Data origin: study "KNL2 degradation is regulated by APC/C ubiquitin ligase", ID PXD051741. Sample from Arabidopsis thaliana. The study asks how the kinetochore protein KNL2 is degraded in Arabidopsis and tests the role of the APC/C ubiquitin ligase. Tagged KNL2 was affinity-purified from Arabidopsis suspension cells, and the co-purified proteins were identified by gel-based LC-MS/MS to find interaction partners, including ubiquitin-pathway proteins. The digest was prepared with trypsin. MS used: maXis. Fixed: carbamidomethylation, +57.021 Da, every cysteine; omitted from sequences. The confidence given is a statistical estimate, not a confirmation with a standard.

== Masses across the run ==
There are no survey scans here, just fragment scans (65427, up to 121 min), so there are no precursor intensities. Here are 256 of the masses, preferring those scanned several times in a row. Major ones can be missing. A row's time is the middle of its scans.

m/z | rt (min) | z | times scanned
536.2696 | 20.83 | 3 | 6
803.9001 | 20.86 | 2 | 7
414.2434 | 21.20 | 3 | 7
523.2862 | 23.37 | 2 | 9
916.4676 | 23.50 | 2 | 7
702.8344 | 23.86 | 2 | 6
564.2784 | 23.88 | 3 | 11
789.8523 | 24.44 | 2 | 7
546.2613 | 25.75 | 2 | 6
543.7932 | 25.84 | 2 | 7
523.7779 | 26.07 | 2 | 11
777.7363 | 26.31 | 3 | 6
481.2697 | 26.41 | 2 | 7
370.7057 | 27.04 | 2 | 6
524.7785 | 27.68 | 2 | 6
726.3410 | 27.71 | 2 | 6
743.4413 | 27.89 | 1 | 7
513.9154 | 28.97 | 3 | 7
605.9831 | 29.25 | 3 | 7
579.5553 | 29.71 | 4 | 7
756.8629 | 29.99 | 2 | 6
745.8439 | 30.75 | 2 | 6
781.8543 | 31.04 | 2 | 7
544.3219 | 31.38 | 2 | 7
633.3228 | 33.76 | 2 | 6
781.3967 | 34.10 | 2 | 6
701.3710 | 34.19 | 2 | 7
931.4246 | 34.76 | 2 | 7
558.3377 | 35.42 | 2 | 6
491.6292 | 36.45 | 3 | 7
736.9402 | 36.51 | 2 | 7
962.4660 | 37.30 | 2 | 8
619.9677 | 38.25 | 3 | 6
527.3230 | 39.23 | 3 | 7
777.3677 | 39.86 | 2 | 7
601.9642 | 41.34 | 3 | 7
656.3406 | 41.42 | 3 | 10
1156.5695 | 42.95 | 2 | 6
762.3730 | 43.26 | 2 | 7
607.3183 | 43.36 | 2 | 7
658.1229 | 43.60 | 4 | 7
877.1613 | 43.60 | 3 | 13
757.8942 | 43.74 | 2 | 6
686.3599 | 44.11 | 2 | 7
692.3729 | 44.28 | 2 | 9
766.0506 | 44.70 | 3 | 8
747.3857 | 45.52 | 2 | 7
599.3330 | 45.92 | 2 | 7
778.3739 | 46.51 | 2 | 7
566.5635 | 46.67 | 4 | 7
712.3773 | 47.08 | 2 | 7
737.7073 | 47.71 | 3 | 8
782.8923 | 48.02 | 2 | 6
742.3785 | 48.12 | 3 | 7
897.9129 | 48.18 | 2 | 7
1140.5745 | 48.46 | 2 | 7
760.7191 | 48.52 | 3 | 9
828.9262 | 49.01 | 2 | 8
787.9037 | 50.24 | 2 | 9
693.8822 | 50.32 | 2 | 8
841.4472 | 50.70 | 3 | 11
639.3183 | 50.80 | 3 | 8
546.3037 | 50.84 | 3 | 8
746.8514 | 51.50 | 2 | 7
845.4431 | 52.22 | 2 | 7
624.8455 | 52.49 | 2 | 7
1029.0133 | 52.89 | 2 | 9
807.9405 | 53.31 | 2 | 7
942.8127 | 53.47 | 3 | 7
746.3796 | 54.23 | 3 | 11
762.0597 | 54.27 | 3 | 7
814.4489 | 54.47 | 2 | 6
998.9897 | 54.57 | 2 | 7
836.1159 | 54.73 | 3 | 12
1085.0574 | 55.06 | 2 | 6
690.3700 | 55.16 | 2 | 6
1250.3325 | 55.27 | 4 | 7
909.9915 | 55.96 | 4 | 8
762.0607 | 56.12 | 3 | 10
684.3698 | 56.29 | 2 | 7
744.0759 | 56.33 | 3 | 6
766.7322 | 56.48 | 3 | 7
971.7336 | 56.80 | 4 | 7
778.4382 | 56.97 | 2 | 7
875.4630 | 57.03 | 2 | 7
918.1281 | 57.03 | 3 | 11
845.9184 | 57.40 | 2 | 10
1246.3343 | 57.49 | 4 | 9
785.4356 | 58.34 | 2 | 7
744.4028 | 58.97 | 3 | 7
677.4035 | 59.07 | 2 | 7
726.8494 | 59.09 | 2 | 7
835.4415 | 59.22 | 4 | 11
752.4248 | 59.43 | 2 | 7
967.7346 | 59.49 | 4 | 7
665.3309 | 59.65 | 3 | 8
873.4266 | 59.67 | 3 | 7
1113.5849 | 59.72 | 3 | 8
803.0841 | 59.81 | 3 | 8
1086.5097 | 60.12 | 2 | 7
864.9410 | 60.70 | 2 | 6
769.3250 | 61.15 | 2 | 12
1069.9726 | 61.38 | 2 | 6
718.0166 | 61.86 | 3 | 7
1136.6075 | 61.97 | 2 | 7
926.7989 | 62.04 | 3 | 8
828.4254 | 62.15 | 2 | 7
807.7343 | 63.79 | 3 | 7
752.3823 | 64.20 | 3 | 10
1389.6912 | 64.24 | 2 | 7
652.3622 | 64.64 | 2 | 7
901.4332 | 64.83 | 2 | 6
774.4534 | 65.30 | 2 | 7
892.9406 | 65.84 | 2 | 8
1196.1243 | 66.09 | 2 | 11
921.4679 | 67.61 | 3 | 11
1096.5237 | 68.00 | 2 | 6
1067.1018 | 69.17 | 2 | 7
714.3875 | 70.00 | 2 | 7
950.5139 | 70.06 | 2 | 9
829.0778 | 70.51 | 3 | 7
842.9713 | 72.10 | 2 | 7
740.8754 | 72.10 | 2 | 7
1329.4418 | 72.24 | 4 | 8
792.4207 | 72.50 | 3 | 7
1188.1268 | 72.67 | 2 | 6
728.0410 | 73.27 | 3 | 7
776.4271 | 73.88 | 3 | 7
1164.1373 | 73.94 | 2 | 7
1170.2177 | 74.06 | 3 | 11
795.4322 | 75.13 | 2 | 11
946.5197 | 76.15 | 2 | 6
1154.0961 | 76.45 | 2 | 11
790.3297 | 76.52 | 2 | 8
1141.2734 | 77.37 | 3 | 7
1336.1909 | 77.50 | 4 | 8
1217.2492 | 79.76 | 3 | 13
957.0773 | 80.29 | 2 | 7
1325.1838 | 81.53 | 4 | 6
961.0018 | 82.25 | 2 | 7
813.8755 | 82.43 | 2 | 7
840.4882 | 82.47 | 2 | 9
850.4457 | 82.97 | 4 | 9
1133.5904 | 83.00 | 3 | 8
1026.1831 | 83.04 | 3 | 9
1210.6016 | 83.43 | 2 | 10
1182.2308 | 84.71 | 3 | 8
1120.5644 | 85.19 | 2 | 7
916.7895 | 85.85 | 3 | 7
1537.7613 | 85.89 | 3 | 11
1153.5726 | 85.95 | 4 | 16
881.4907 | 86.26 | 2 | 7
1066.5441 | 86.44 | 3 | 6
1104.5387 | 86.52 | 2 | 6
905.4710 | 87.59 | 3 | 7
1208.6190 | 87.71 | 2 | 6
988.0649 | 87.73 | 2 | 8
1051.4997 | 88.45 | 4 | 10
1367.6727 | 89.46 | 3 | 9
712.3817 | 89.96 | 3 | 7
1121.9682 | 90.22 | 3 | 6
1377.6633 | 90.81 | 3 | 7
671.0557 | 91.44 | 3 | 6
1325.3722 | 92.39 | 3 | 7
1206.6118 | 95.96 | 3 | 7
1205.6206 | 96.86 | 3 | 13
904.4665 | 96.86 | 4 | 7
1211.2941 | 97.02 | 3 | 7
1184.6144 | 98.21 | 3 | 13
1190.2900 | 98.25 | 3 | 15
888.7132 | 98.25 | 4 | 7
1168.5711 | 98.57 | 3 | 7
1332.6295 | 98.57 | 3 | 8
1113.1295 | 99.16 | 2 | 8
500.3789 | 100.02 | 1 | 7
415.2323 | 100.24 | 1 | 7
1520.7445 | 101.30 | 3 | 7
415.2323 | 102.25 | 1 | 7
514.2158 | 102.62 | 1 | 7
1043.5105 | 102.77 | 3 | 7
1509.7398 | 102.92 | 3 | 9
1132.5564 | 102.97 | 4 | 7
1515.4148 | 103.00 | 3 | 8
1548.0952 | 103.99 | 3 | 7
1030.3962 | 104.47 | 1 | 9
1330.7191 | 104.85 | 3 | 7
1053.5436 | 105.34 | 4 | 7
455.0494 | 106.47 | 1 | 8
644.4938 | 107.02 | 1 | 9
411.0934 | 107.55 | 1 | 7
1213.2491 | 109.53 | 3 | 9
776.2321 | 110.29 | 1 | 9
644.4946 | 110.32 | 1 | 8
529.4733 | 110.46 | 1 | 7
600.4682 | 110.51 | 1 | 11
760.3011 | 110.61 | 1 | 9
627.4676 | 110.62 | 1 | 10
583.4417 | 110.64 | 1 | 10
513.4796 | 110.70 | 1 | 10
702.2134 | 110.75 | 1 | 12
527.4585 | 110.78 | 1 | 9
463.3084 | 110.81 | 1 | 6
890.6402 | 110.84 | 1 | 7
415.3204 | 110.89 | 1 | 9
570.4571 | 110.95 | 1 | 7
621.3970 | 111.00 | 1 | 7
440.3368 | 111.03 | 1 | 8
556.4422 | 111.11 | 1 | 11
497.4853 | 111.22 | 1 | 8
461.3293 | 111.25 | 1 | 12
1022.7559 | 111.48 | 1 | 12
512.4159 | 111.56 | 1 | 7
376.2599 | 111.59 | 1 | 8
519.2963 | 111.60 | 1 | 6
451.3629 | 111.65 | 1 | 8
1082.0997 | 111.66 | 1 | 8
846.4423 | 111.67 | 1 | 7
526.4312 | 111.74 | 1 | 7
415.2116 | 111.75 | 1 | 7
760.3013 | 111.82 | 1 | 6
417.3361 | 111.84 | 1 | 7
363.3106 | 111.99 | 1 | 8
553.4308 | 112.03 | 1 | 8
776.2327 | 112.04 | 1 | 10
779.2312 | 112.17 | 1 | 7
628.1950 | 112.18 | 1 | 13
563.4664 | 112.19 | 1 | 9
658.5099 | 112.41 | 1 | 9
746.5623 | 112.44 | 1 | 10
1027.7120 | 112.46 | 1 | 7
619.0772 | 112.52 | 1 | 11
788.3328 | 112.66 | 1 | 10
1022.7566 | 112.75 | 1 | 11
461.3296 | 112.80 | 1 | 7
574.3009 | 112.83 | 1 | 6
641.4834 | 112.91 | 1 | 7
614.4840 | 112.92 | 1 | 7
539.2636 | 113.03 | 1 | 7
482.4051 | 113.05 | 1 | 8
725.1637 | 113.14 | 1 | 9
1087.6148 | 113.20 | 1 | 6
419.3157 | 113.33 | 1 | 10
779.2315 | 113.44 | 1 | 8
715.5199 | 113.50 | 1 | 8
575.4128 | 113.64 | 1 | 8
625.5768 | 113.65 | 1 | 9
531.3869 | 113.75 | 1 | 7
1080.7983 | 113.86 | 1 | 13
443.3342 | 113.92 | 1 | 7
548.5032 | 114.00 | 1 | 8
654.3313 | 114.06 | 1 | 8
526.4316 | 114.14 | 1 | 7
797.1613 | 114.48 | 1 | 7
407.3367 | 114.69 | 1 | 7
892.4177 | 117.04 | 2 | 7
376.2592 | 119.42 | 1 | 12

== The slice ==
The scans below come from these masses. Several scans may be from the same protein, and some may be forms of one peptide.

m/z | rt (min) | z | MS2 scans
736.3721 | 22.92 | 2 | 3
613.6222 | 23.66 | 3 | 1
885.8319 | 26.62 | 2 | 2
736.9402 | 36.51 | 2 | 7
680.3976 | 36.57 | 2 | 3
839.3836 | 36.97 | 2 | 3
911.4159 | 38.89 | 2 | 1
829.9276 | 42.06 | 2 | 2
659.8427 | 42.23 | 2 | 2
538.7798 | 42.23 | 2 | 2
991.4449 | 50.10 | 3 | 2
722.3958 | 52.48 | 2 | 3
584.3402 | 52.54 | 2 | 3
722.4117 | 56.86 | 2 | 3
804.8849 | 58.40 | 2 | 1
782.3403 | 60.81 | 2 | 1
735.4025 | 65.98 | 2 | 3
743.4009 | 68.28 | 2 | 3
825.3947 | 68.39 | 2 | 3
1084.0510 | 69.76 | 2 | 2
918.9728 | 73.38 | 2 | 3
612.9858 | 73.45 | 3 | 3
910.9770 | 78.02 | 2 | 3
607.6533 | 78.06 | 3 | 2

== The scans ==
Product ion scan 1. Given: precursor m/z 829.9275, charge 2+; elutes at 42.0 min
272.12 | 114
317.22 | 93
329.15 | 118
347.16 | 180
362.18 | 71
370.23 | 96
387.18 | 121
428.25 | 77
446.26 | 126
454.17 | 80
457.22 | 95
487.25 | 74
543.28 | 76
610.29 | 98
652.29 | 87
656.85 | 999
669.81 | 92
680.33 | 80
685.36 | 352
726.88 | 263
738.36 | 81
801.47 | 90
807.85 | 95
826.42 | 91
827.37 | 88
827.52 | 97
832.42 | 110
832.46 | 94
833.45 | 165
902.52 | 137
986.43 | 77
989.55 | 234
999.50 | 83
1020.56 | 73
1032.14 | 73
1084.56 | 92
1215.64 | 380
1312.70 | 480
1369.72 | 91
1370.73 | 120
Ions assigned: 317.22 is y_3 +VAK, 446.26 is y_4 +E, 801.47 is y_7 +ELL, 902.52 is y_8 +T, 989.55 is y_9 +S, 1215.64 is y_11 +PE, 1312.70 is y_12 +P, 656.85 is y_12++, 1369.72 is y_13 +G, 685.36 is y_13++, 347.16 is b_4, 428.25 is y_4-H2O, 726.88 is y_14-H2O++, 272.12 is b_3-H2O, 329.15 is b_4-H2O, 652.29 is b_7-H2O, 1370.73 is y_13 M+1
Match: TSTGPPESTELLEVAK - very strong
Protein: Transcriptional elongation regulator MINIYO (IYO, Q8GYU3)

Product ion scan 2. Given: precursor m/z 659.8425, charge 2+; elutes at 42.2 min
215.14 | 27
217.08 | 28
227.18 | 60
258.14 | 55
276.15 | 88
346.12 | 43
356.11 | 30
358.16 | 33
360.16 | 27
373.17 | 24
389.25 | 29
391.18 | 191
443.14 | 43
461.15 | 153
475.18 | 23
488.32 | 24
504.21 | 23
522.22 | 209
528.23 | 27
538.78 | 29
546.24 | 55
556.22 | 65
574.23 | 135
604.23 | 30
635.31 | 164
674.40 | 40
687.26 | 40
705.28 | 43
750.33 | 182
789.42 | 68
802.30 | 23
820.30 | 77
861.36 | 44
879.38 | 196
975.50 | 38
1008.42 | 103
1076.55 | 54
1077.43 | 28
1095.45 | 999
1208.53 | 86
Ions assigned: 389.25 is y_3 +NKK, 488.32 is y_4 +V, 674.40 is y_5 +W, 789.42 is y_6 +D, 975.50 is y_7 +W, 1076.55 is y_8 +T, 538.78 is y_8++, 215.14 is a_2
Match: EITWDWVNKK - strong
Protein: Eukaryotic translation initiation factor 3 subunit C (TIF3C1, O49160)

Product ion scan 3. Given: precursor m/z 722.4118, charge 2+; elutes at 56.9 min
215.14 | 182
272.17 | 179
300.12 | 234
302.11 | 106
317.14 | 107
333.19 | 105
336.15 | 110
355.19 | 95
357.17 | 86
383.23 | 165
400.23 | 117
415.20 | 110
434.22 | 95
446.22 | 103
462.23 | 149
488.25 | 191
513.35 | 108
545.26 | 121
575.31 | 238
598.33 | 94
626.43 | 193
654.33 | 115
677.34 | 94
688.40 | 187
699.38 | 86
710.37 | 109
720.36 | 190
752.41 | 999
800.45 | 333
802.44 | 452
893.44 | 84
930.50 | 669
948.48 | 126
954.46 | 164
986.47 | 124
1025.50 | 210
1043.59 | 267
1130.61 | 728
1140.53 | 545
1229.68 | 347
Ions assigned: 333.19 is y_3 +SAR, 462.23 is y_4 +E, 575.31 is y_5 +I, 688.40 is y_6 +L, 802.44 is y_7 +N, 930.50 is y_8 +Q, 1043.59 is y_9 +I, 1130.61 is y_10 +S, 1229.68 is y_11 +V, 215.14 is b_2 +TI, 383.23 is b_4-H2O
Match: TIVSIQNLIESAR - very strong
Protein: Transcriptional elongation regulator MINIYO (IYO, Q8GYU3)

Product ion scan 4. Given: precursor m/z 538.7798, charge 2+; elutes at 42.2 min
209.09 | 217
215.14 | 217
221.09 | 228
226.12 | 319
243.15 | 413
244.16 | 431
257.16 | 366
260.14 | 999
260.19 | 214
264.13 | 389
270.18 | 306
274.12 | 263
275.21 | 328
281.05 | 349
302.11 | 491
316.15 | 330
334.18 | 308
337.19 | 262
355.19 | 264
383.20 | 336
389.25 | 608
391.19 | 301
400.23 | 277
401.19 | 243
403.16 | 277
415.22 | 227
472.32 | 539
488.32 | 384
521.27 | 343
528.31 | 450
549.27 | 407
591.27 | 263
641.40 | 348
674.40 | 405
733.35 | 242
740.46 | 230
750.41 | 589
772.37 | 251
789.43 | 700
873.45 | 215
Compared with scan 2, the neutral mass is about 242.13 Da lighter. Shared peaks include scan 2's y_3, y_4, y_5 and y_6.
Ions assigned: 275.21 is y_2 +KK, 389.25 is y_3 +N, 488.32 is y_4 +V, 674.40 is y_5 +W, 789.43 is y_6 +D, 403.16 is b_3 +TWD, 260.14 is a_2
Match: TWDWVNKK - very strong
Protein: Eukaryotic translation initiation factor 3 subunit C (TIF3C1, O49160)

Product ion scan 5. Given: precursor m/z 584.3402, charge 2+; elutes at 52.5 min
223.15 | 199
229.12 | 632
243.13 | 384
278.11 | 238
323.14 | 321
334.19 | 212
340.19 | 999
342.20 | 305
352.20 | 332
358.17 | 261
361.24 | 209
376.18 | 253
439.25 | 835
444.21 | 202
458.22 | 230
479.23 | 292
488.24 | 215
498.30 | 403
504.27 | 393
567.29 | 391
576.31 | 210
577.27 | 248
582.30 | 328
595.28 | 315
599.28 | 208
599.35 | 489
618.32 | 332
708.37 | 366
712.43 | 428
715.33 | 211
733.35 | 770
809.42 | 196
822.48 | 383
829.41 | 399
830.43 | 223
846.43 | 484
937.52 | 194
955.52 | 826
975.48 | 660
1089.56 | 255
Ions assigned: 361.24 is y_3 +LTK, 498.30 is y_4 +H, 599.35 is y_5 +T, 712.43 is y_6 +L, 955.52 is y_8 +DQ, 822.48 is y_7-H2O, 937.52 is y_8-H2O
Match: LVDQLTHLTK - very strong
Protein: Eukaryotic translation initiation factor 3 subunit C (TIF3C1, O49160)

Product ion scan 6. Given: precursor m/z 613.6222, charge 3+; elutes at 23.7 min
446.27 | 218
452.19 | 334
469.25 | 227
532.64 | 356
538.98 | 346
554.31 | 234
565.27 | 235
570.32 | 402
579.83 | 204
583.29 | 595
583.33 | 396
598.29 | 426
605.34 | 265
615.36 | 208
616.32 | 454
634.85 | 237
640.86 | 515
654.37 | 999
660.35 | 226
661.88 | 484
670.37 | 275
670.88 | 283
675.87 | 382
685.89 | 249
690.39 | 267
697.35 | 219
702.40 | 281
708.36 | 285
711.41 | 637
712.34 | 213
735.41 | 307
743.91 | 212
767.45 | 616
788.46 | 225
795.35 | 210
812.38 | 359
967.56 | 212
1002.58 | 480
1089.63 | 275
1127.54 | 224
Ions assigned: 469.25 is y_4, 598.29 is y_5 +E, 697.35 is y_6 +V, 812.38 is y_7 +D, 1127.54 is y_10 +SDI, 583.29 is b_6, 712.34 is b_7 +E, 452.19 is b_5-H2O, 565.27 is b_6-H2O
Match: HASSSLESDIDVENHAK - strong
Protein: Transcriptional elongation regulator MINIYO (IYO, Q8GYU3)

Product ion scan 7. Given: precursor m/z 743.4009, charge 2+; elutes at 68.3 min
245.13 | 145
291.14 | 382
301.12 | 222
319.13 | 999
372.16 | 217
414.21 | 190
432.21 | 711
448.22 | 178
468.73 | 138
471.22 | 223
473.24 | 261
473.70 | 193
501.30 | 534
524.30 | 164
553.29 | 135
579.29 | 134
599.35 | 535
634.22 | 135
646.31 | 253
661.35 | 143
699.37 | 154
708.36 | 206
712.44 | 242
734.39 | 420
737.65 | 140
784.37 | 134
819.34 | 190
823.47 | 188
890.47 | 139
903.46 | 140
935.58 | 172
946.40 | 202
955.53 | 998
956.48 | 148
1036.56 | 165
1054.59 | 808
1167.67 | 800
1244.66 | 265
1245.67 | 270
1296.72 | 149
Compared with scan 5, the neutral mass is about 318.12 Da heavier. Shared peaks include that scan's y_5, y_6 and y_8.
Ions assigned: 599.35 is y_5, 712.44 is y_6 +L, 955.53 is y_8 +DQ, 1054.59 is y_9 +V, 1167.67 is y_10 +L, 1296.72 is y_11 +E, 319.13 is b_2 +(ac)-FE, 432.21 is b_3 +L, 646.31 is b_5 +VD, 823.47 is y_7-NH3, 301.12 is b_2-H2O, 291.14 is a_2, 734.39 is prec-H2O++
Match: (ac)-FELVDQLTHLTK - strong
Protein: Eukaryotic translation initiation factor 3 subunit C (TIF3C1, O49160)

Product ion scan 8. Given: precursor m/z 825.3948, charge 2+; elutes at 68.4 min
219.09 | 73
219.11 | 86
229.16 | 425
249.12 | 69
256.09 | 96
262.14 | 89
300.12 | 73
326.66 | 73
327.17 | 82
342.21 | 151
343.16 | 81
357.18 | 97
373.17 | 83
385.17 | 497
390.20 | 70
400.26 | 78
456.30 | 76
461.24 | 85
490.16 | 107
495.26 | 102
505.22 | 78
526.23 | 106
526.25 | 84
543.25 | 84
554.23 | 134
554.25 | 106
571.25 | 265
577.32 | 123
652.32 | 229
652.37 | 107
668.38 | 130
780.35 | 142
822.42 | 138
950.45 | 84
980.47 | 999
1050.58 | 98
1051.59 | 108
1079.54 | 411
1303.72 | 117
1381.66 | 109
Ions assigned: 262.14 is y_2 +DK, 780.35 is y_6, 980.47 is y_8 +SL, 1079.54 is y_9 +V, 385.17 is b_3 +(ac)-IND, 571.25 is b_4 +W, 554.23 is b_4-NH3, 652.32 is b_5-H2O, 357.18 is a_3, 543.25 is a_4
Match: (ac)-INDWVSLQENFDK - weak
Protein: Eukaryotic translation initiation factor 3 subunit C (TIF3C1, O49160), if the peptide is right

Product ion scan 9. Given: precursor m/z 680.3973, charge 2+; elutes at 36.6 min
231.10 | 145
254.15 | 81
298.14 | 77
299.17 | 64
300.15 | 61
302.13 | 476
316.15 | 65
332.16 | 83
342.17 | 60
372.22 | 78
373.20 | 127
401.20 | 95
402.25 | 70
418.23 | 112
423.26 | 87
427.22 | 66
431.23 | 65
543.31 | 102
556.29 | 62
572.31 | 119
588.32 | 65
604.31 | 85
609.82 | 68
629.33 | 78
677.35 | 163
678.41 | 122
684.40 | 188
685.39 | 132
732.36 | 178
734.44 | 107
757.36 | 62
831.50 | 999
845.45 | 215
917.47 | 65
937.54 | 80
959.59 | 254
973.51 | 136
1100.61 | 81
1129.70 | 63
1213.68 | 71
Ions assigned: 423.26 is y_3 +YIK, 734.44 is y_6 +PTL, 831.50 is y_7 +P, 959.59 is y_8 +K, 1129.70 is y_10 +AV, 231.10 is b_2 +TE, 302.13 is b_3 +A, 401.20 is b_4 +V, 937.54 is b_9, 1100.61 is b_10 +Y, 1213.68 is b_11 +I, 572.31 is internal-PPTLY, 685.39 is internal-PPTLYI
Match: TEAVKPPTLYIK - very strong
Protein: Eukaryotic translation initiation factor 3 subunit C (TIF3C1, O49160)

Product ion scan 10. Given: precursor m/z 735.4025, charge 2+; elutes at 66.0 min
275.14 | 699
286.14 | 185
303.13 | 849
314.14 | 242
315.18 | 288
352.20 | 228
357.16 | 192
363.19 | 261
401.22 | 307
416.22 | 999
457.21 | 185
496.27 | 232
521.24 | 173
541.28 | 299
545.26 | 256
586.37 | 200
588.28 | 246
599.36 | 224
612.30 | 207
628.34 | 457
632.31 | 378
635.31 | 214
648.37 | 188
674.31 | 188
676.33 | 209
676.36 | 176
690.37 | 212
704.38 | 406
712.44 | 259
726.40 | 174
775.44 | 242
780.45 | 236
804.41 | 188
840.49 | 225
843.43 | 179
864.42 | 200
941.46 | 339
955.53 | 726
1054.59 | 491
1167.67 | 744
Against scan 7, the neutral mass is about 16.00 Da lighter. Recurring here: that scan's y_5, y_6, y_8, y_9 and y_10. Shifted by that mass: scan 7's b_2 to 303.13, b_3 to 416.22.
Ions assigned: 599.36 is y_5, 712.44 is y_6 +L, 840.49 is y_7 +Q, 955.53 is y_8 +D, 1054.59 is y_9 +V, 1167.67 is y_10 +L, 303.13 is b_2 +(+26)-FE, 416.22 is b_3 +L, 612.30 is b_5-H2O, 275.14 is a_2, 726.40 is prec-H2O++, 352.20 is internal-LTH
Match: (+26)-FELVDQLTHLTK - moderate
Protein: Eukaryotic translation initiation factor 3 subunit C (TIF3C1, O49160), if the peptide is right

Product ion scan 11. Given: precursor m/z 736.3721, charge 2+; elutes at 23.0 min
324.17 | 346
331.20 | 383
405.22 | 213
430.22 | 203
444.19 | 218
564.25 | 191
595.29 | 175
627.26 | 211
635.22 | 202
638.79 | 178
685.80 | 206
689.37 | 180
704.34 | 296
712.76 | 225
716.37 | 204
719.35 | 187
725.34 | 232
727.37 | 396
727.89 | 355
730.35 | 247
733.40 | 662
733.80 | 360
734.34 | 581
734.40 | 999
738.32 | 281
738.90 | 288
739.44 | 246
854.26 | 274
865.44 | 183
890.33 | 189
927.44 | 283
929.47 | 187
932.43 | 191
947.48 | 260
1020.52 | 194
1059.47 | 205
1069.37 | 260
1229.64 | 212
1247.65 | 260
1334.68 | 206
Ions assigned: 1020.52 is y_10, 1247.65 is y_12 +VQ, 1334.68 is y_13 +S, 324.17 is b_3 +HSV, 1229.64 is y_12-H2O, 727.37 is prec-H2O++
Match: HSVQGVSITDETAK - strong
Protein: Transcriptional elongation regulator MINIYO (IYO, Q8GYU3)

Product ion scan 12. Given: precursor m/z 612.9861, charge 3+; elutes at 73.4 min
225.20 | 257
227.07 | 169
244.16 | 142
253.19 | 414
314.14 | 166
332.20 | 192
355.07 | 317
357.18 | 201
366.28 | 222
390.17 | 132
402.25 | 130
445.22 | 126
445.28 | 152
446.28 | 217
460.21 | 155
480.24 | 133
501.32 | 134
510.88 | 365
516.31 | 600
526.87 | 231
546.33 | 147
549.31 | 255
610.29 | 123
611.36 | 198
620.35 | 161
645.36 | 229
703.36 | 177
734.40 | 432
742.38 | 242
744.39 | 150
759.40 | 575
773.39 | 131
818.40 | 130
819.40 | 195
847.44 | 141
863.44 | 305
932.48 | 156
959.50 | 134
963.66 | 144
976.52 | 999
Ions assigned: 332.20 is y_3 +ANK, 445.28 is y_4 +L, 516.31 is y_5 +A, 645.36 is y_6 +E, 759.40 is y_7 +N, 703.36 is b_6, 818.40 is b_7 +D, 742.38 is y_7-NH3, 357.18 is internal-LNE
Match: TLVM(ox)LEDFLNEALANK - strong
Protein: Eukaryotic translation initiation factor 3 subunit C (TIF3C1, O49160)

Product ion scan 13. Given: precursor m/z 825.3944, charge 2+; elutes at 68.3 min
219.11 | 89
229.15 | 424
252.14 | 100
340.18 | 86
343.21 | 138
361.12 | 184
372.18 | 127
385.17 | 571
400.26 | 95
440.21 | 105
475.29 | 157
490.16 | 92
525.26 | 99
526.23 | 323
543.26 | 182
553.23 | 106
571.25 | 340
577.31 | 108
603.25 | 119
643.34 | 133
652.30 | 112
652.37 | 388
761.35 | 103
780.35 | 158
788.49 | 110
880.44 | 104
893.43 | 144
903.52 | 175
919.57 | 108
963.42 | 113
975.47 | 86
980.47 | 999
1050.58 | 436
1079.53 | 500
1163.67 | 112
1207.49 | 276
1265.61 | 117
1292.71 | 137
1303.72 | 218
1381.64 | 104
Ions assigned: 652.30 is y_5, 780.35 is y_6 +Q, 893.43 is y_7 +L, 980.47 is y_8 +S, 1079.53 is y_9 +V, 1265.61 is y_10 +W, 385.17 is b_3 +(ac)-IND, 571.25 is b_4 +W, 252.14 is b_2-H2O, 553.23 is b_4-H2O, 543.26 is a_4
Match: (ac)-INDWVSLQENFDK - strong
Protein: Eukaryotic translation initiation factor 3 subunit C (TIF3C1, O49160)

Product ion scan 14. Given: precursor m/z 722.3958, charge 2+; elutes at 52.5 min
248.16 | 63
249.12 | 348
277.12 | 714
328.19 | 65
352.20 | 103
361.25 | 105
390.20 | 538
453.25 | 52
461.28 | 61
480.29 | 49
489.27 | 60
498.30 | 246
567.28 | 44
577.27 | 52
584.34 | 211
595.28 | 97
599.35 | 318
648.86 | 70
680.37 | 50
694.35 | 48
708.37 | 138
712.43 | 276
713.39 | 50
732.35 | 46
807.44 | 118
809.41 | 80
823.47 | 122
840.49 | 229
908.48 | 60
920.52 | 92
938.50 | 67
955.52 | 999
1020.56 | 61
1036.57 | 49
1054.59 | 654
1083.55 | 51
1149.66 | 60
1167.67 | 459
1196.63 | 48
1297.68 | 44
Relative to scan 7, this peptide measures about 42.01 Da lighter. Shared peaks include scan 7's y_5, y_6, y_8, y_9 and y_10. Shifted by that mass: that scan's b_2 to 277.12, b_3 to 390.20.
Ions assigned: 248.16 is y_2 +TK, 361.25 is y_3 +L, 498.30 is y_4 +H, 599.35 is y_5 +T, 712.43 is y_6 +L, 840.49 is y_7 +Q, 955.52 is y_8 +D, 1054.59 is y_9 +V, 1167.67 is y_10 +L, 584.34 is y_10++, 648.86 is y_11++ +E, 277.12 is b_2 +FE, 390.20 is b_3 +L, 489.27 is b_4 +V, 732.35 is b_6 +DQ, 1083.55 is b_9 +LTH, 1196.63 is b_10 +L, 1297.68 is b_11 +T, 480.29 is y_4-H2O, 823.47 is y_7-NH3, 1149.66 is y_10-H2O, 249.12 is a_2, 461.28 is a_4, 713.39 is prec-H2O++, 328.19 is internal-LVD, 352.20 is internal-LTH, 453.25 is internal-THLT
Match: FELVDQLTHLTK - very strong
Protein: Eukaryotic translation initiation factor 3 subunit C (TIF3C1, O49160)

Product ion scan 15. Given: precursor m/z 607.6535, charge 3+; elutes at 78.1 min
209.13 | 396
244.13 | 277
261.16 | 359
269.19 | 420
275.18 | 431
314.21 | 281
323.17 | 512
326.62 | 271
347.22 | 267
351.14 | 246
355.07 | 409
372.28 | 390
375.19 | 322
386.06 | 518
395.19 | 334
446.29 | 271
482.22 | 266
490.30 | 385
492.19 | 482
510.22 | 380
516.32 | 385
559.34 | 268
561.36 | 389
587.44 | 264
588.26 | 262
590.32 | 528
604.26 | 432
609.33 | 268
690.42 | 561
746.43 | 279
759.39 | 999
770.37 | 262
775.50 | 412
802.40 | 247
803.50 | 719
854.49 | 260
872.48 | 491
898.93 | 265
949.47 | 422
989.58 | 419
Against scan 12, this peptide measures about 16.00 Da lighter. The peaks in common include scan 12's y_5 and y_7. Moved by the same mass: scan 12's b_7 to 802.40.
Ions assigned: 261.16 is y_2 +NK, 516.32 is y_5 +ALA, 759.39 is y_7 +NE, 872.48 is y_8 +L, 314.21 is b_3 +TLV, 802.40 is b_7, 949.47 is b_8 +F, 244.13 is y_2-NH3, 854.49 is y_8-H2O
Match: TLVMLEDFLNEALANK - strong
Protein: Eukaryotic translation initiation factor 3 subunit C (TIF3C1, O49160)

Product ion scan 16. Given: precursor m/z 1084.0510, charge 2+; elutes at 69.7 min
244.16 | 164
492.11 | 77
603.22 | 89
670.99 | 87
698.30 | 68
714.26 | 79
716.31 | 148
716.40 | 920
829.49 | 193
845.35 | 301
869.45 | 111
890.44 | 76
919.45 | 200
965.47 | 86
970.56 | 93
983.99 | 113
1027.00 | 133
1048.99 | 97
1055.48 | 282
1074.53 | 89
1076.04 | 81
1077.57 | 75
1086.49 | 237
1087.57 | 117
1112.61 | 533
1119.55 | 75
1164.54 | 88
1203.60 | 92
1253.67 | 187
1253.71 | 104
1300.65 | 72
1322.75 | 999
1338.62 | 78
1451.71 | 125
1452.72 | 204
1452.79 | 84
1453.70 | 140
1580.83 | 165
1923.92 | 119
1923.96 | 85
Ions assigned: 244.16 is y_2 +PK, 716.40 is y_6, 829.49 is y_7 +L, 1112.61 is y_9 +PW, 1322.75 is y_11 +PL, 1580.83 is y_13 +EE, 983.99 is y_17++, 716.31 is b_7, 845.35 is b_8 +E, 1055.48 is b_10 +PL, 1338.62 is b_12 +PW, 1451.71 is b_13 +L, 1923.96 is b_17, 698.30 is b_7-H2O
Match: ISAEGEEEPLPWLPEFVPK - strong
Protein: Transcriptional elongation regulator MINIYO (IYO, Q8GYU3)

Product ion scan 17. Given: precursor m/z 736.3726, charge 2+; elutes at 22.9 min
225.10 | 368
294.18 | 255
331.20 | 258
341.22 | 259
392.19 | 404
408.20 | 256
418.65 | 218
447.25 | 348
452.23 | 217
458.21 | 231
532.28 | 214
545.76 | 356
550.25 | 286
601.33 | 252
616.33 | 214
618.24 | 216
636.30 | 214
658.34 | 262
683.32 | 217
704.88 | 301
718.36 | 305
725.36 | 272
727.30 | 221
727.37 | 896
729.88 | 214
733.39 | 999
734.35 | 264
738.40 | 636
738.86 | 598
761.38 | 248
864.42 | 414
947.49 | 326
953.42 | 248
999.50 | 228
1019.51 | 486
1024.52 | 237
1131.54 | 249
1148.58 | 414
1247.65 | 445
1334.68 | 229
Ions assigned: 864.42 is y_8, 1148.58 is y_11 +QGV, 1247.65 is y_12 +V, 1334.68 is y_13 +S, 225.10 is b_2 +HS, 452.23 is b_4 +VQ, 1024.52 is b_10, 1131.54 is y_11-NH3, 727.37 is prec-H2O++
Match: HSVQGVSITDETAK - strong
Protein: Transcriptional elongation regulator MINIYO (IYO, Q8GYU3)

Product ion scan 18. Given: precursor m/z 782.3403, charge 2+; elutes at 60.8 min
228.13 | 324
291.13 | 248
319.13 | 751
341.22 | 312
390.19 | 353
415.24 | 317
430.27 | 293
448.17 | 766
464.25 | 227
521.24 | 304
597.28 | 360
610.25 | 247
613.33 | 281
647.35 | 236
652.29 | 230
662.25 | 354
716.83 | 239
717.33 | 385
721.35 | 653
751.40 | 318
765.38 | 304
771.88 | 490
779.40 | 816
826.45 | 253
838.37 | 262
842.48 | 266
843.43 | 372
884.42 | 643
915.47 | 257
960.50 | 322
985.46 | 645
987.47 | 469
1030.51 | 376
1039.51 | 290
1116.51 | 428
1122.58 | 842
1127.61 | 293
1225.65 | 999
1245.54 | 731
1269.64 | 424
Ions assigned: 521.24 is y_4, 721.35 is y_6 +TV, 884.42 is y_7 +Y, 985.46 is y_8 +T, 1116.51 is y_9 +M, 1245.54 is y_10 +E, 319.13 is b_2 +(ac)-FE, 448.17 is b_3 +E, 662.25 is b_5-H2O, 291.13 is a_2
Match: (ac)-FEEMTYTVDQMK - strong
Protein: Eukaryotic translation initiation factor 3 subunit C (TIF3C1, O49160)

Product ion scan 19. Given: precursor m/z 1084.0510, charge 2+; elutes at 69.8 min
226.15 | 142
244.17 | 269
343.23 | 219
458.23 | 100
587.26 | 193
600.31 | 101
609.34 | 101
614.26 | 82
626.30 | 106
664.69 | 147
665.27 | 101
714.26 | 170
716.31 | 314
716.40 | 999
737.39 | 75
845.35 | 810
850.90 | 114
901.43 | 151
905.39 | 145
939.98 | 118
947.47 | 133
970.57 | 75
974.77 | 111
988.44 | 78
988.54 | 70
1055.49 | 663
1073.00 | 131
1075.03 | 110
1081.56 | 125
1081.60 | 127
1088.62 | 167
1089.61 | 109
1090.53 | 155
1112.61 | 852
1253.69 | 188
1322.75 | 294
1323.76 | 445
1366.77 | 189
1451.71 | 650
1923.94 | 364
The same precursor as scan 16 and at about the same time. The peaks in common include that scan's b_8, b_10, b_13, b_17, y_2, y_6, y_9 and y_11.
Ions assigned: 244.17 is y_2 +PK, 343.23 is y_3 +V, 716.40 is y_6 +PEF, 1112.61 is y_9 +PWL, 1322.75 is y_11 +PL, 716.31 is b_7, 845.35 is b_8 +E, 1055.49 is b_10 +PL, 1451.71 is b_13 +PWL, 1923.94 is b_17, 226.15 is y_2-H2O, 1323.76 is y_11 M+1
Match: ISAEGEEEPLPWLPEFVPK - strong
Protein: Transcriptional elongation regulator MINIYO (IYO, Q8GYU3)

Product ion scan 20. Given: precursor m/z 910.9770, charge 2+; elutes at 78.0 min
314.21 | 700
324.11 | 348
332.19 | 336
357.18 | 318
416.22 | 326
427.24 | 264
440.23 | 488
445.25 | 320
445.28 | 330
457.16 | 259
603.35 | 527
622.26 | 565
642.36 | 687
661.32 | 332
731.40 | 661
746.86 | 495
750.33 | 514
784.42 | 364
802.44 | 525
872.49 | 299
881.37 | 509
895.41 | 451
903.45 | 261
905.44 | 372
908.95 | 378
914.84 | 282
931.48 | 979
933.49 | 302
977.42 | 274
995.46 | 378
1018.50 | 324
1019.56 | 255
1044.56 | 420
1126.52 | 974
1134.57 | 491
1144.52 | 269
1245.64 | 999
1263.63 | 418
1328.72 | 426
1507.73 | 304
Ions assigned: 332.19 is y_3 +ANK, 445.28 is y_4 +L, 872.49 is y_8, 1019.56 is y_9 +F, 1134.57 is y_10 +D, 1263.63 is y_11 +E, 1507.73 is y_13 +ML, 314.21 is b_3 +TLV, 445.25 is b_4 +M, 427.24 is b_4-H2O, 1044.56 is b_9-H2O
Match: TLVMLEDFLNEALANK - very strong
Protein: Eukaryotic translation initiation factor 3 subunit C (TIF3C1, O49160)

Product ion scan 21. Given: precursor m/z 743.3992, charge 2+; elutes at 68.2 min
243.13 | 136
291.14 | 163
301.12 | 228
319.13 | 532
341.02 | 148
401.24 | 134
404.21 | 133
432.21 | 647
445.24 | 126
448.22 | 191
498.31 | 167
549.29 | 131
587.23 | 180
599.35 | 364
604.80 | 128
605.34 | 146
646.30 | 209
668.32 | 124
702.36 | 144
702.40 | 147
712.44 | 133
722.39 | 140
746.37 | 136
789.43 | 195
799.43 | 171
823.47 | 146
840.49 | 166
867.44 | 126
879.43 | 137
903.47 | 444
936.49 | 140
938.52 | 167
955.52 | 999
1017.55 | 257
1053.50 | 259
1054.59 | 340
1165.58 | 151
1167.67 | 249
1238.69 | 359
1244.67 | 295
Same precursor as scan 7 and at about the same time. Recurring here: that scan's b_2, b_3, b_5, y_5, y_6, y_8, y_9 and y_10.
Ions assigned: 498.31 is y_4, 599.35 is y_5 +T, 712.44 is y_6 +L, 840.49 is y_7 +Q, 955.52 is y_8 +D, 1054.59 is y_9 +V, 1167.67 is y_10 +L, 319.13 is b_2 +(ac)-FE, 432.21 is b_3 +L, 646.30 is b_5 +VD, 823.47 is y_7-NH3, 301.12 is b_2-H2O, 291.14 is a_2, 404.21 is a_3
Match: (ac)-FELVDQLTHLTK - strong
Protein: Eukaryotic translation initiation factor 3 subunit C (TIF3C1, O49160)

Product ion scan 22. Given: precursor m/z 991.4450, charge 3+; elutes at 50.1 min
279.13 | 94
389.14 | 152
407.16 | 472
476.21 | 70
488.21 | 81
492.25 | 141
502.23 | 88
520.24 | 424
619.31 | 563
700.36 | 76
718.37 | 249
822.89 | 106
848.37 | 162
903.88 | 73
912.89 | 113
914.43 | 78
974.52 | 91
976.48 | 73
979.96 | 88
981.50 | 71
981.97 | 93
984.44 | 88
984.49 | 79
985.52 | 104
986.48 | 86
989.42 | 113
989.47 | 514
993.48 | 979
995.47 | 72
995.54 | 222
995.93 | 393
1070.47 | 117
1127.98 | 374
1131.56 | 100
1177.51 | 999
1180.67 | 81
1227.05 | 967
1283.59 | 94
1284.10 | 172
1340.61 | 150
Ions assigned: 848.37 is y_15++, 912.89 is y_16++ +E, 1070.47 is y_19++ +DTV, 1127.98 is y_20++ +D, 1177.51 is y_21++ +V, 1227.05 is y_22++ +V, 1283.59 is y_23++ +I, 1340.61 is y_24++ +N, 407.16 is b_3 +(ac)-YSN, 520.24 is b_4 +I, 619.31 is b_5 +V, 718.37 is b_6 +V, 903.88 is y_16-H2O++, 389.14 is b_3-H2O, 502.23 is b_4-H2O, 700.36 is b_6-H2O, 492.25 is a_4, 1284.10 is y_23++ M+1
Match: (ac)-YSNIVVDDTVEPDENETSKPTDYDGK - very weak
Protein: Eukaryotic translation initiation factor 3 subunit C (TIF3C1, O49160), if the peptide is right

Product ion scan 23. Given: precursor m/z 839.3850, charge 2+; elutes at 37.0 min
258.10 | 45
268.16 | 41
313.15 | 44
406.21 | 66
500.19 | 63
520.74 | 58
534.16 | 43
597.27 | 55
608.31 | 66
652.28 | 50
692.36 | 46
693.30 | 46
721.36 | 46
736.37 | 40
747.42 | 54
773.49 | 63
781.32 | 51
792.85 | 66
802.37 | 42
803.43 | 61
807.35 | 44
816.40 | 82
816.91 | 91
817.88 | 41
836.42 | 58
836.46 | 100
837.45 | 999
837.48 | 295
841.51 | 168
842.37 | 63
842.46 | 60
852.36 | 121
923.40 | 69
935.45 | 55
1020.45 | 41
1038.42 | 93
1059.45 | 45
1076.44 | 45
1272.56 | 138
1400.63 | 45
Ions assigned: 406.21 is y_3 +QMK, 721.36 is y_6 +TVD, 693.30 is b_5, 1272.56 is b_10, 1400.63 is b_11 +Q, 520.74 is b_8-H2O++
Match: RFEEMTYTVDQMK - strong
Protein: Eukaryotic translation initiation factor 3 subunit C (TIF3C1, O49160)

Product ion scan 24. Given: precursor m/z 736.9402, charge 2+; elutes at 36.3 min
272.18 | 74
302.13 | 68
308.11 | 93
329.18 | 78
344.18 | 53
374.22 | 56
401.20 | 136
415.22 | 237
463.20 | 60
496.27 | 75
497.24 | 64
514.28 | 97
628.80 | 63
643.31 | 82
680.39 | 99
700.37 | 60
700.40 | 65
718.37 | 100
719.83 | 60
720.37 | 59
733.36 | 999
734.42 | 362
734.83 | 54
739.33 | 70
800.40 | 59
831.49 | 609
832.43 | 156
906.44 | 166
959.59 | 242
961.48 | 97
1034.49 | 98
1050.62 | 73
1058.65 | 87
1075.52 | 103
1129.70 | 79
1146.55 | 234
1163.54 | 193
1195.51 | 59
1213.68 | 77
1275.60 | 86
Compared with scan 9, this peptide measures about 113.09 Da heavier. The peaks in common include that scan's y_7, y_8 and y_10. Moved by the same mass: scan 9's b_2 to 344.18 (b_3 here), b_3 to 415.22 (b_4 here), b_4 to 514.28 (b_5 here), b_9 to 1050.62 (b_10 here), b_10 to 1213.68 (b_11 here).
Ions assigned: 831.49 is y_7, 959.59 is y_8 +K, 1058.65 is y_9 +V, 1129.70 is y_10 +A, 680.39 is y_12++ +TE, 344.18 is b_3 +ITE, 415.22 is b_4 +A, 514.28 is b_5 +V, 1050.62 is b_10, 1213.68 is b_11 +Y, 496.27 is b_5-H2O, 302.13 is internal-TEA, 401.20 is internal-TEAV
Match: ITEAVKPPTLYIK - very strong
Protein: Eukaryotic translation initiation factor 3 subunit C (TIF3C1, O49160)

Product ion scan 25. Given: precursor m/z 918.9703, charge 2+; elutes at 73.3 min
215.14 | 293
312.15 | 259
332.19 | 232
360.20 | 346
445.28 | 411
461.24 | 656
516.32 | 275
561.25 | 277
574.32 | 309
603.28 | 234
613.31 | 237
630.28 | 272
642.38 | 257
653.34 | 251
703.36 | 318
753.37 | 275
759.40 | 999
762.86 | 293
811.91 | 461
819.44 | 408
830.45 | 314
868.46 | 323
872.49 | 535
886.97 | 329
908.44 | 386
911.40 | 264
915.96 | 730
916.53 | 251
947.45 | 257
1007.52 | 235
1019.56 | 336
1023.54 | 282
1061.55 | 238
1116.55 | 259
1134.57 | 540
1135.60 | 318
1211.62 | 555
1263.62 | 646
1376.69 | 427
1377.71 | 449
Same neutral mass as scan 12, in a different charge state and at about the same time. The peaks in common include that scan's b_6, y_3, y_4, y_5 and y_7.
Ions assigned: 332.19 is y_3 +ANK, 445.28 is y_4 +L, 516.32 is y_5 +A, 759.40 is y_7 +NE, 872.49 is y_8 +L, 1019.56 is y_9 +F, 1134.57 is y_10 +D, 1263.62 is y_11 +E, 1376.69 is y_12 +L, 811.91 is y_14++ +VM(ox), 868.46 is y_15++ +L, 215.14 is b_2 +TL, 461.24 is b_4 +VM(ox), 574.32 is b_5 +L, 703.36 is b_6 +E, 1116.55 is y_10-H2O, 753.37 is y_13-H2O++, 947.45 is b_8-H2O, 886.97 is prec-CH4SO++, 360.20 is internal-LVM(ox)
Match: TLVM(ox)LEDFLNEALANK - very strong
Protein: Eukaryotic translation initiation factor 3 subunit C (TIF3C1, O49160)

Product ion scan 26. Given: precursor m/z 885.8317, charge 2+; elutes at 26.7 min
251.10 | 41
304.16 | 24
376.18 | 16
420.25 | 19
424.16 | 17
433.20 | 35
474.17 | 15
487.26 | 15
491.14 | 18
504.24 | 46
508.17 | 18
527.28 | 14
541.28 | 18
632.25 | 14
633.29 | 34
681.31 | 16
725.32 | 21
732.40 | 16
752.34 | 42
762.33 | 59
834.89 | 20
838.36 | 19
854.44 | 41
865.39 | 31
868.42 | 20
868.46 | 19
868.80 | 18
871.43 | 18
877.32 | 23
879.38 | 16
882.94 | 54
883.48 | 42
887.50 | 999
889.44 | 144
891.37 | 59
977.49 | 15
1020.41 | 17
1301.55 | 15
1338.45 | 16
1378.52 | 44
Ions assigned: 304.16 is y_2 +ER, 433.20 is y_3 +E, 504.24 is y_4 +A, 633.29 is y_5 +E, 762.33 is y_6 +E, 891.37 is y_7 +E, 1020.41 is y_8 +E, 632.25 is y_10++ +DQ, 1378.52 is y_11 +D, 508.17 is b_4, 1338.45 is b_11, 491.14 is b_4-NH3, 251.10 is a_2, 877.32 is prec-NH3++
Match: DYNDDQEEEEAEER - very strong
Protein: Transcriptional elongation regulator MINIYO (IYO, Q8GYU3)

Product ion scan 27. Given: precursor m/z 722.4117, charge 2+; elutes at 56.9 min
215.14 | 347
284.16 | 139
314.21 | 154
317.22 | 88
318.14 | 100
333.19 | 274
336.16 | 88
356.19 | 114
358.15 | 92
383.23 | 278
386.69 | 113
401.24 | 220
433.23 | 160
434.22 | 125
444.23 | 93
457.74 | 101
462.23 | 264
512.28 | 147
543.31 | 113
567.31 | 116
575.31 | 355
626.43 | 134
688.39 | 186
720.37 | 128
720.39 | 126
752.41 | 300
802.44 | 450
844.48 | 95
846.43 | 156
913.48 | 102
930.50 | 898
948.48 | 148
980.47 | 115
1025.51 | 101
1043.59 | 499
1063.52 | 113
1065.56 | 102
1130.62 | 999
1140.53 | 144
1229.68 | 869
The same precursor as scan 3 and at about the same time. The peaks in common include that scan's y_4, y_5, y_6, y_7, y_8, y_9, y_10 and y_11.
Ions assigned: 333.19 is y_3 +SAR, 462.23 is y_4 +E, 575.31 is y_5 +I, 688.39 is y_6 +L, 802.44 is y_7 +N, 930.50 is y_8 +Q, 1043.59 is y_9 +I, 1130.62 is y_10 +S, 1229.68 is y_11 +V, 215.14 is b_2 +TI, 314.21 is b_3 +V, 401.24 is b_4 +S, 444.23 is y_4-H2O, 913.48 is y_8-NH3, 383.23 is b_4-H2O
Match: TIVSIQNLIESAR - very strong
Protein: Transcriptional elongation regulator MINIYO (IYO, Q8GYU3)

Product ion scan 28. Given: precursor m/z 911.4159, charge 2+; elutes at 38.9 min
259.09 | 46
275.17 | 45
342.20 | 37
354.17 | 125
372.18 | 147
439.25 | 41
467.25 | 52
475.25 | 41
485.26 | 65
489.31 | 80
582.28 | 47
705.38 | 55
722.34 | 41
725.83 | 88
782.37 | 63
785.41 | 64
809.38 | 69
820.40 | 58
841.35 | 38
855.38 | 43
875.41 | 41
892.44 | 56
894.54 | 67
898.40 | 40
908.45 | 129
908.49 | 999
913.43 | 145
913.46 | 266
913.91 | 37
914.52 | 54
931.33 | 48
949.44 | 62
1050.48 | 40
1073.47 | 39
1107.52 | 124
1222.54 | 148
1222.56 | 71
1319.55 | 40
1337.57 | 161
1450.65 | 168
Ions assigned: 275.17 is y_2 +QK, 489.31 is y_4 +TI, 705.38 is y_6 +TD, 820.40 is y_7 +D, 949.44 is y_8 +E, 1050.48 is y_9 +T, 1107.52 is y_10 +G, 1222.54 is y_11 +D, 1337.57 is y_12 +D, 1450.65 is y_13 +L, 725.83 is y_13++, 782.37 is y_14++ +I, 259.09 is b_2 +EE, 372.18 is b_3 +I, 485.26 is b_4 +L, 1319.55 is y_12-H2O, 354.17 is b_3-H2O, 467.25 is b_4-H2O, 582.28 is b_5-H2O, 855.38 is b_8-H2O, 342.20 is internal-ILD
Match: EEILDDGTEDTDTIQK - very strong
Protein: Transcriptional elongation regulator MINIYO (IYO, Q8GYU3)

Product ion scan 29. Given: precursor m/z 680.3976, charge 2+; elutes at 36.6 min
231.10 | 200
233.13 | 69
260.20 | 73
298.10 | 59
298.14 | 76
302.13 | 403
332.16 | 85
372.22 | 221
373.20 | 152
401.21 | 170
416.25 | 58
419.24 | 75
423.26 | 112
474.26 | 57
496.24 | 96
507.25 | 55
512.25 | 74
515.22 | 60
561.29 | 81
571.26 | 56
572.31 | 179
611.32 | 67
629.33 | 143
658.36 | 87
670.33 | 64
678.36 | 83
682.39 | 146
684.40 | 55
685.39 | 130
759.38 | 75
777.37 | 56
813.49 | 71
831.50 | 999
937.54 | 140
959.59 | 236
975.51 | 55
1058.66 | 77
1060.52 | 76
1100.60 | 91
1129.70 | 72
Same precursor as scan 9 and at about the same time. The peaks in common include that scan's b_3, b_4, b_9, b_10, y_3, y_7, y_8 and y_10.
Ions assigned: 260.20 is y_2 +IK, 423.26 is y_3 +Y, 831.50 is y_7, 416.25 is y_7++, 959.59 is y_8 +K, 1058.66 is y_9 +V, 1129.70 is y_10 +A, 231.10 is b_2 +TE, 302.13 is b_3 +A, 401.21 is b_4 +V, 937.54 is b_9, 1100.60 is b_10 +Y, 813.49 is y_7-H2O, 373.20 is a_4, 572.31 is internal-PPTLY, 685.39 is internal-PPTLYI
Match: TEAVKPPTLYIK - very strong
Protein: Eukaryotic translation initiation factor 3 subunit C (TIF3C1, O49160)

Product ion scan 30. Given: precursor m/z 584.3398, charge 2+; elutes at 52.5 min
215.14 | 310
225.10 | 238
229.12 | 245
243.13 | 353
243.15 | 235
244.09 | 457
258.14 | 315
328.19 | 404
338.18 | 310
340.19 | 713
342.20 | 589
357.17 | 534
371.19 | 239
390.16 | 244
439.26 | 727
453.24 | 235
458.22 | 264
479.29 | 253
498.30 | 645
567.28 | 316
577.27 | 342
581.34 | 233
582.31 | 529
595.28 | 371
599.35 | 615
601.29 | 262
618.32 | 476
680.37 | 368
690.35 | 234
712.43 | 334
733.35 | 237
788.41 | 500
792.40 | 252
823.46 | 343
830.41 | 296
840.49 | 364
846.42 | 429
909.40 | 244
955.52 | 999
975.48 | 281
The same precursor as scan 5 and at about the same time. Recurring here: scan 5's y_4, y_5, y_6 and y_8.
Ions assigned: 498.30 is y_4, 599.35 is y_5 +T, 712.43 is y_6 +L, 840.49 is y_7 +Q, 955.52 is y_8 +D, 328.19 is b_3 +LVD, 581.34 is y_5-H2O, 823.46 is y_7-NH3, 458.22 is internal-DQLT
Match: LVDQLTHLTK - very strong
Protein: Eukaryotic translation initiation factor 3 subunit C (TIF3C1, O49160)

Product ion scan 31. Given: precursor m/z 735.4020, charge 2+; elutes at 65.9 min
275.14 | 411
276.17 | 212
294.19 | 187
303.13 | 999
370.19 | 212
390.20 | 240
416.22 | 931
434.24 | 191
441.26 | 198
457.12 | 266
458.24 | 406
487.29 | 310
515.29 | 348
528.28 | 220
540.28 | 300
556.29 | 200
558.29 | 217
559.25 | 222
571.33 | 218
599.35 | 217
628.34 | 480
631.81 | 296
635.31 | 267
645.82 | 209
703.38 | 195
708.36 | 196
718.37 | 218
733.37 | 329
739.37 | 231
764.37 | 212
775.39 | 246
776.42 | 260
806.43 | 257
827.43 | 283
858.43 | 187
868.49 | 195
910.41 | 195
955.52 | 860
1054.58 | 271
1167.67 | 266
Ions assigned: 599.35 is y_5, 955.52 is y_8 +DQL, 1054.58 is y_9 +V, 1167.67 is y_10 +L, 303.13 is b_2 +(+26)-FE, 416.22 is b_3 +L, 515.29 is b_4 +V, 275.14 is a_2, 487.29 is a_4
Match: (+26)-FELVDQLTHLTK - very weak
Protein: Eukaryotic translation initiation factor 3 subunit C (TIF3C1, O49160), if the peptide is right

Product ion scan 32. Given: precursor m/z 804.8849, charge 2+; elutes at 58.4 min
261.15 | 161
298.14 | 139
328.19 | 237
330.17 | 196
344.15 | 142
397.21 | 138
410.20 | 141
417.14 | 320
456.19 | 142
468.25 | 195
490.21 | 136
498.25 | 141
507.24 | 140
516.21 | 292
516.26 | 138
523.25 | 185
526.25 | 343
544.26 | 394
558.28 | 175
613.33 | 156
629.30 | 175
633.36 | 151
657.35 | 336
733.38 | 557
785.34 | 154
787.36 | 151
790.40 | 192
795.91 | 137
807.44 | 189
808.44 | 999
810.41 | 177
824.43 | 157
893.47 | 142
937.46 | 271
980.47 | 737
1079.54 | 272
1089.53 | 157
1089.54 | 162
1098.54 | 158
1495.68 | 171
Relative to scan 13, this peptide measures about 41.02 Da lighter. Shared peaks include scan 13's y_8 and y_9. Moved by the same mass: that scan's b_3 to 344.15.
Ions assigned: 523.25 is y_4, 980.47 is y_8, 1079.54 is y_9 +V, 1495.68 is y_12 +N(deam)DW, 344.15 is b_3 +IN(deam)D, 629.30 is b_5 +WV
Match: IN(deam)DWVSLQENFDK - weak
Protein: Eukaryotic translation initiation factor 3 subunit C (TIF3C1, O49160), if the peptide is right

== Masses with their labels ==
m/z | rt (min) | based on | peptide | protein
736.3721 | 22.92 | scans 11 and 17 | HSVQGVSITDETAK | IYO
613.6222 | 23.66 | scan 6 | HASSSLESDIDVENHAK | IYO
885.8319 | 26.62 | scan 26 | DYNDDQEEEEAEER | IYO
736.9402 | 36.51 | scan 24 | ITEAVKPPTLYIK | TIF3C1
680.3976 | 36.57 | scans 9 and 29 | TEAVKPPTLYIK | TIF3C1
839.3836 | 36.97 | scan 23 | RFEEMTYTVDQMK | TIF3C1
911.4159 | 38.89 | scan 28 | EEILDDGTEDTDTIQK | IYO
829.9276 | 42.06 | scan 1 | TSTGPPESTELLEVAK | IYO
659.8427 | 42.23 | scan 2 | EITWDWVNKK | TIF3C1
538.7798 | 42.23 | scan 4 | TWDWVNKK | TIF3C1
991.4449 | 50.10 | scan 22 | (ac)-YSNIVVDDTVEPDENETSKPTDYDGK (only a guess) | TIF3C1, if the peptide is right
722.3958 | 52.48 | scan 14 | FELVDQLTHLTK | TIF3C1
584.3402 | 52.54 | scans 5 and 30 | LVDQLTHLTK | TIF3C1
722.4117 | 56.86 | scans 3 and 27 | TIVSIQNLIESAR | IYO
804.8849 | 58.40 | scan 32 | IN(deam)DWVSLQENFDK (uncertain) | TIF3C1, if the peptide is right
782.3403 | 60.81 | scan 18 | (ac)-FEEMTYTVDQMK | TIF3C1
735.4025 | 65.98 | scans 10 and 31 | (+26)-FELVDQLTHLTK (uncertain) | TIF3C1, if the peptide is right
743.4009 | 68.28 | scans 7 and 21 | (ac)-FELVDQLTHLTK | TIF3C1
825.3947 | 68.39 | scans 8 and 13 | (ac)-INDWVSLQENFDK | TIF3C1
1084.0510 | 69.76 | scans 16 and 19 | ISAEGEEEPLPWLPEFVPK | IYO
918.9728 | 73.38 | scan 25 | TLVM(ox)LEDFLNEALANK | TIF3C1
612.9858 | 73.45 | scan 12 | TLVM(ox)LEDFLNEALANK | TIF3C1
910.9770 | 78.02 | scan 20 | TLVMLEDFLNEALANK | TIF3C1
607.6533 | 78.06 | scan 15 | TLVMLEDFLNEALANK | TIF3C1

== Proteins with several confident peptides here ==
- Scans 1, 3, 6, 11, 16, 17, 19, 26, 27 and 28: 7 peptides of Transcriptional elongation regulator MINIYO (IYO, Q8GYU3). These scans cover residues 72-85, 202-218, 259-272, 517-532, 812-830, 891-903 and 1161-1176 of its 1465 residues.
- Scans 2, 4, 5, 7, 9, 12, 13, 14, 15, 18, 20, 21, 23, 24, 25, 29 and 30: 10 peptides of Eukaryotic translation initiation factor 3 subunit C (TIF3C1, O49160). These scans cover residues 59-71, 76-88, 99-127, 236-245 and 261-272 of its 900 residues. Scans 8, 10, 22, 31 and 32 may belong here too.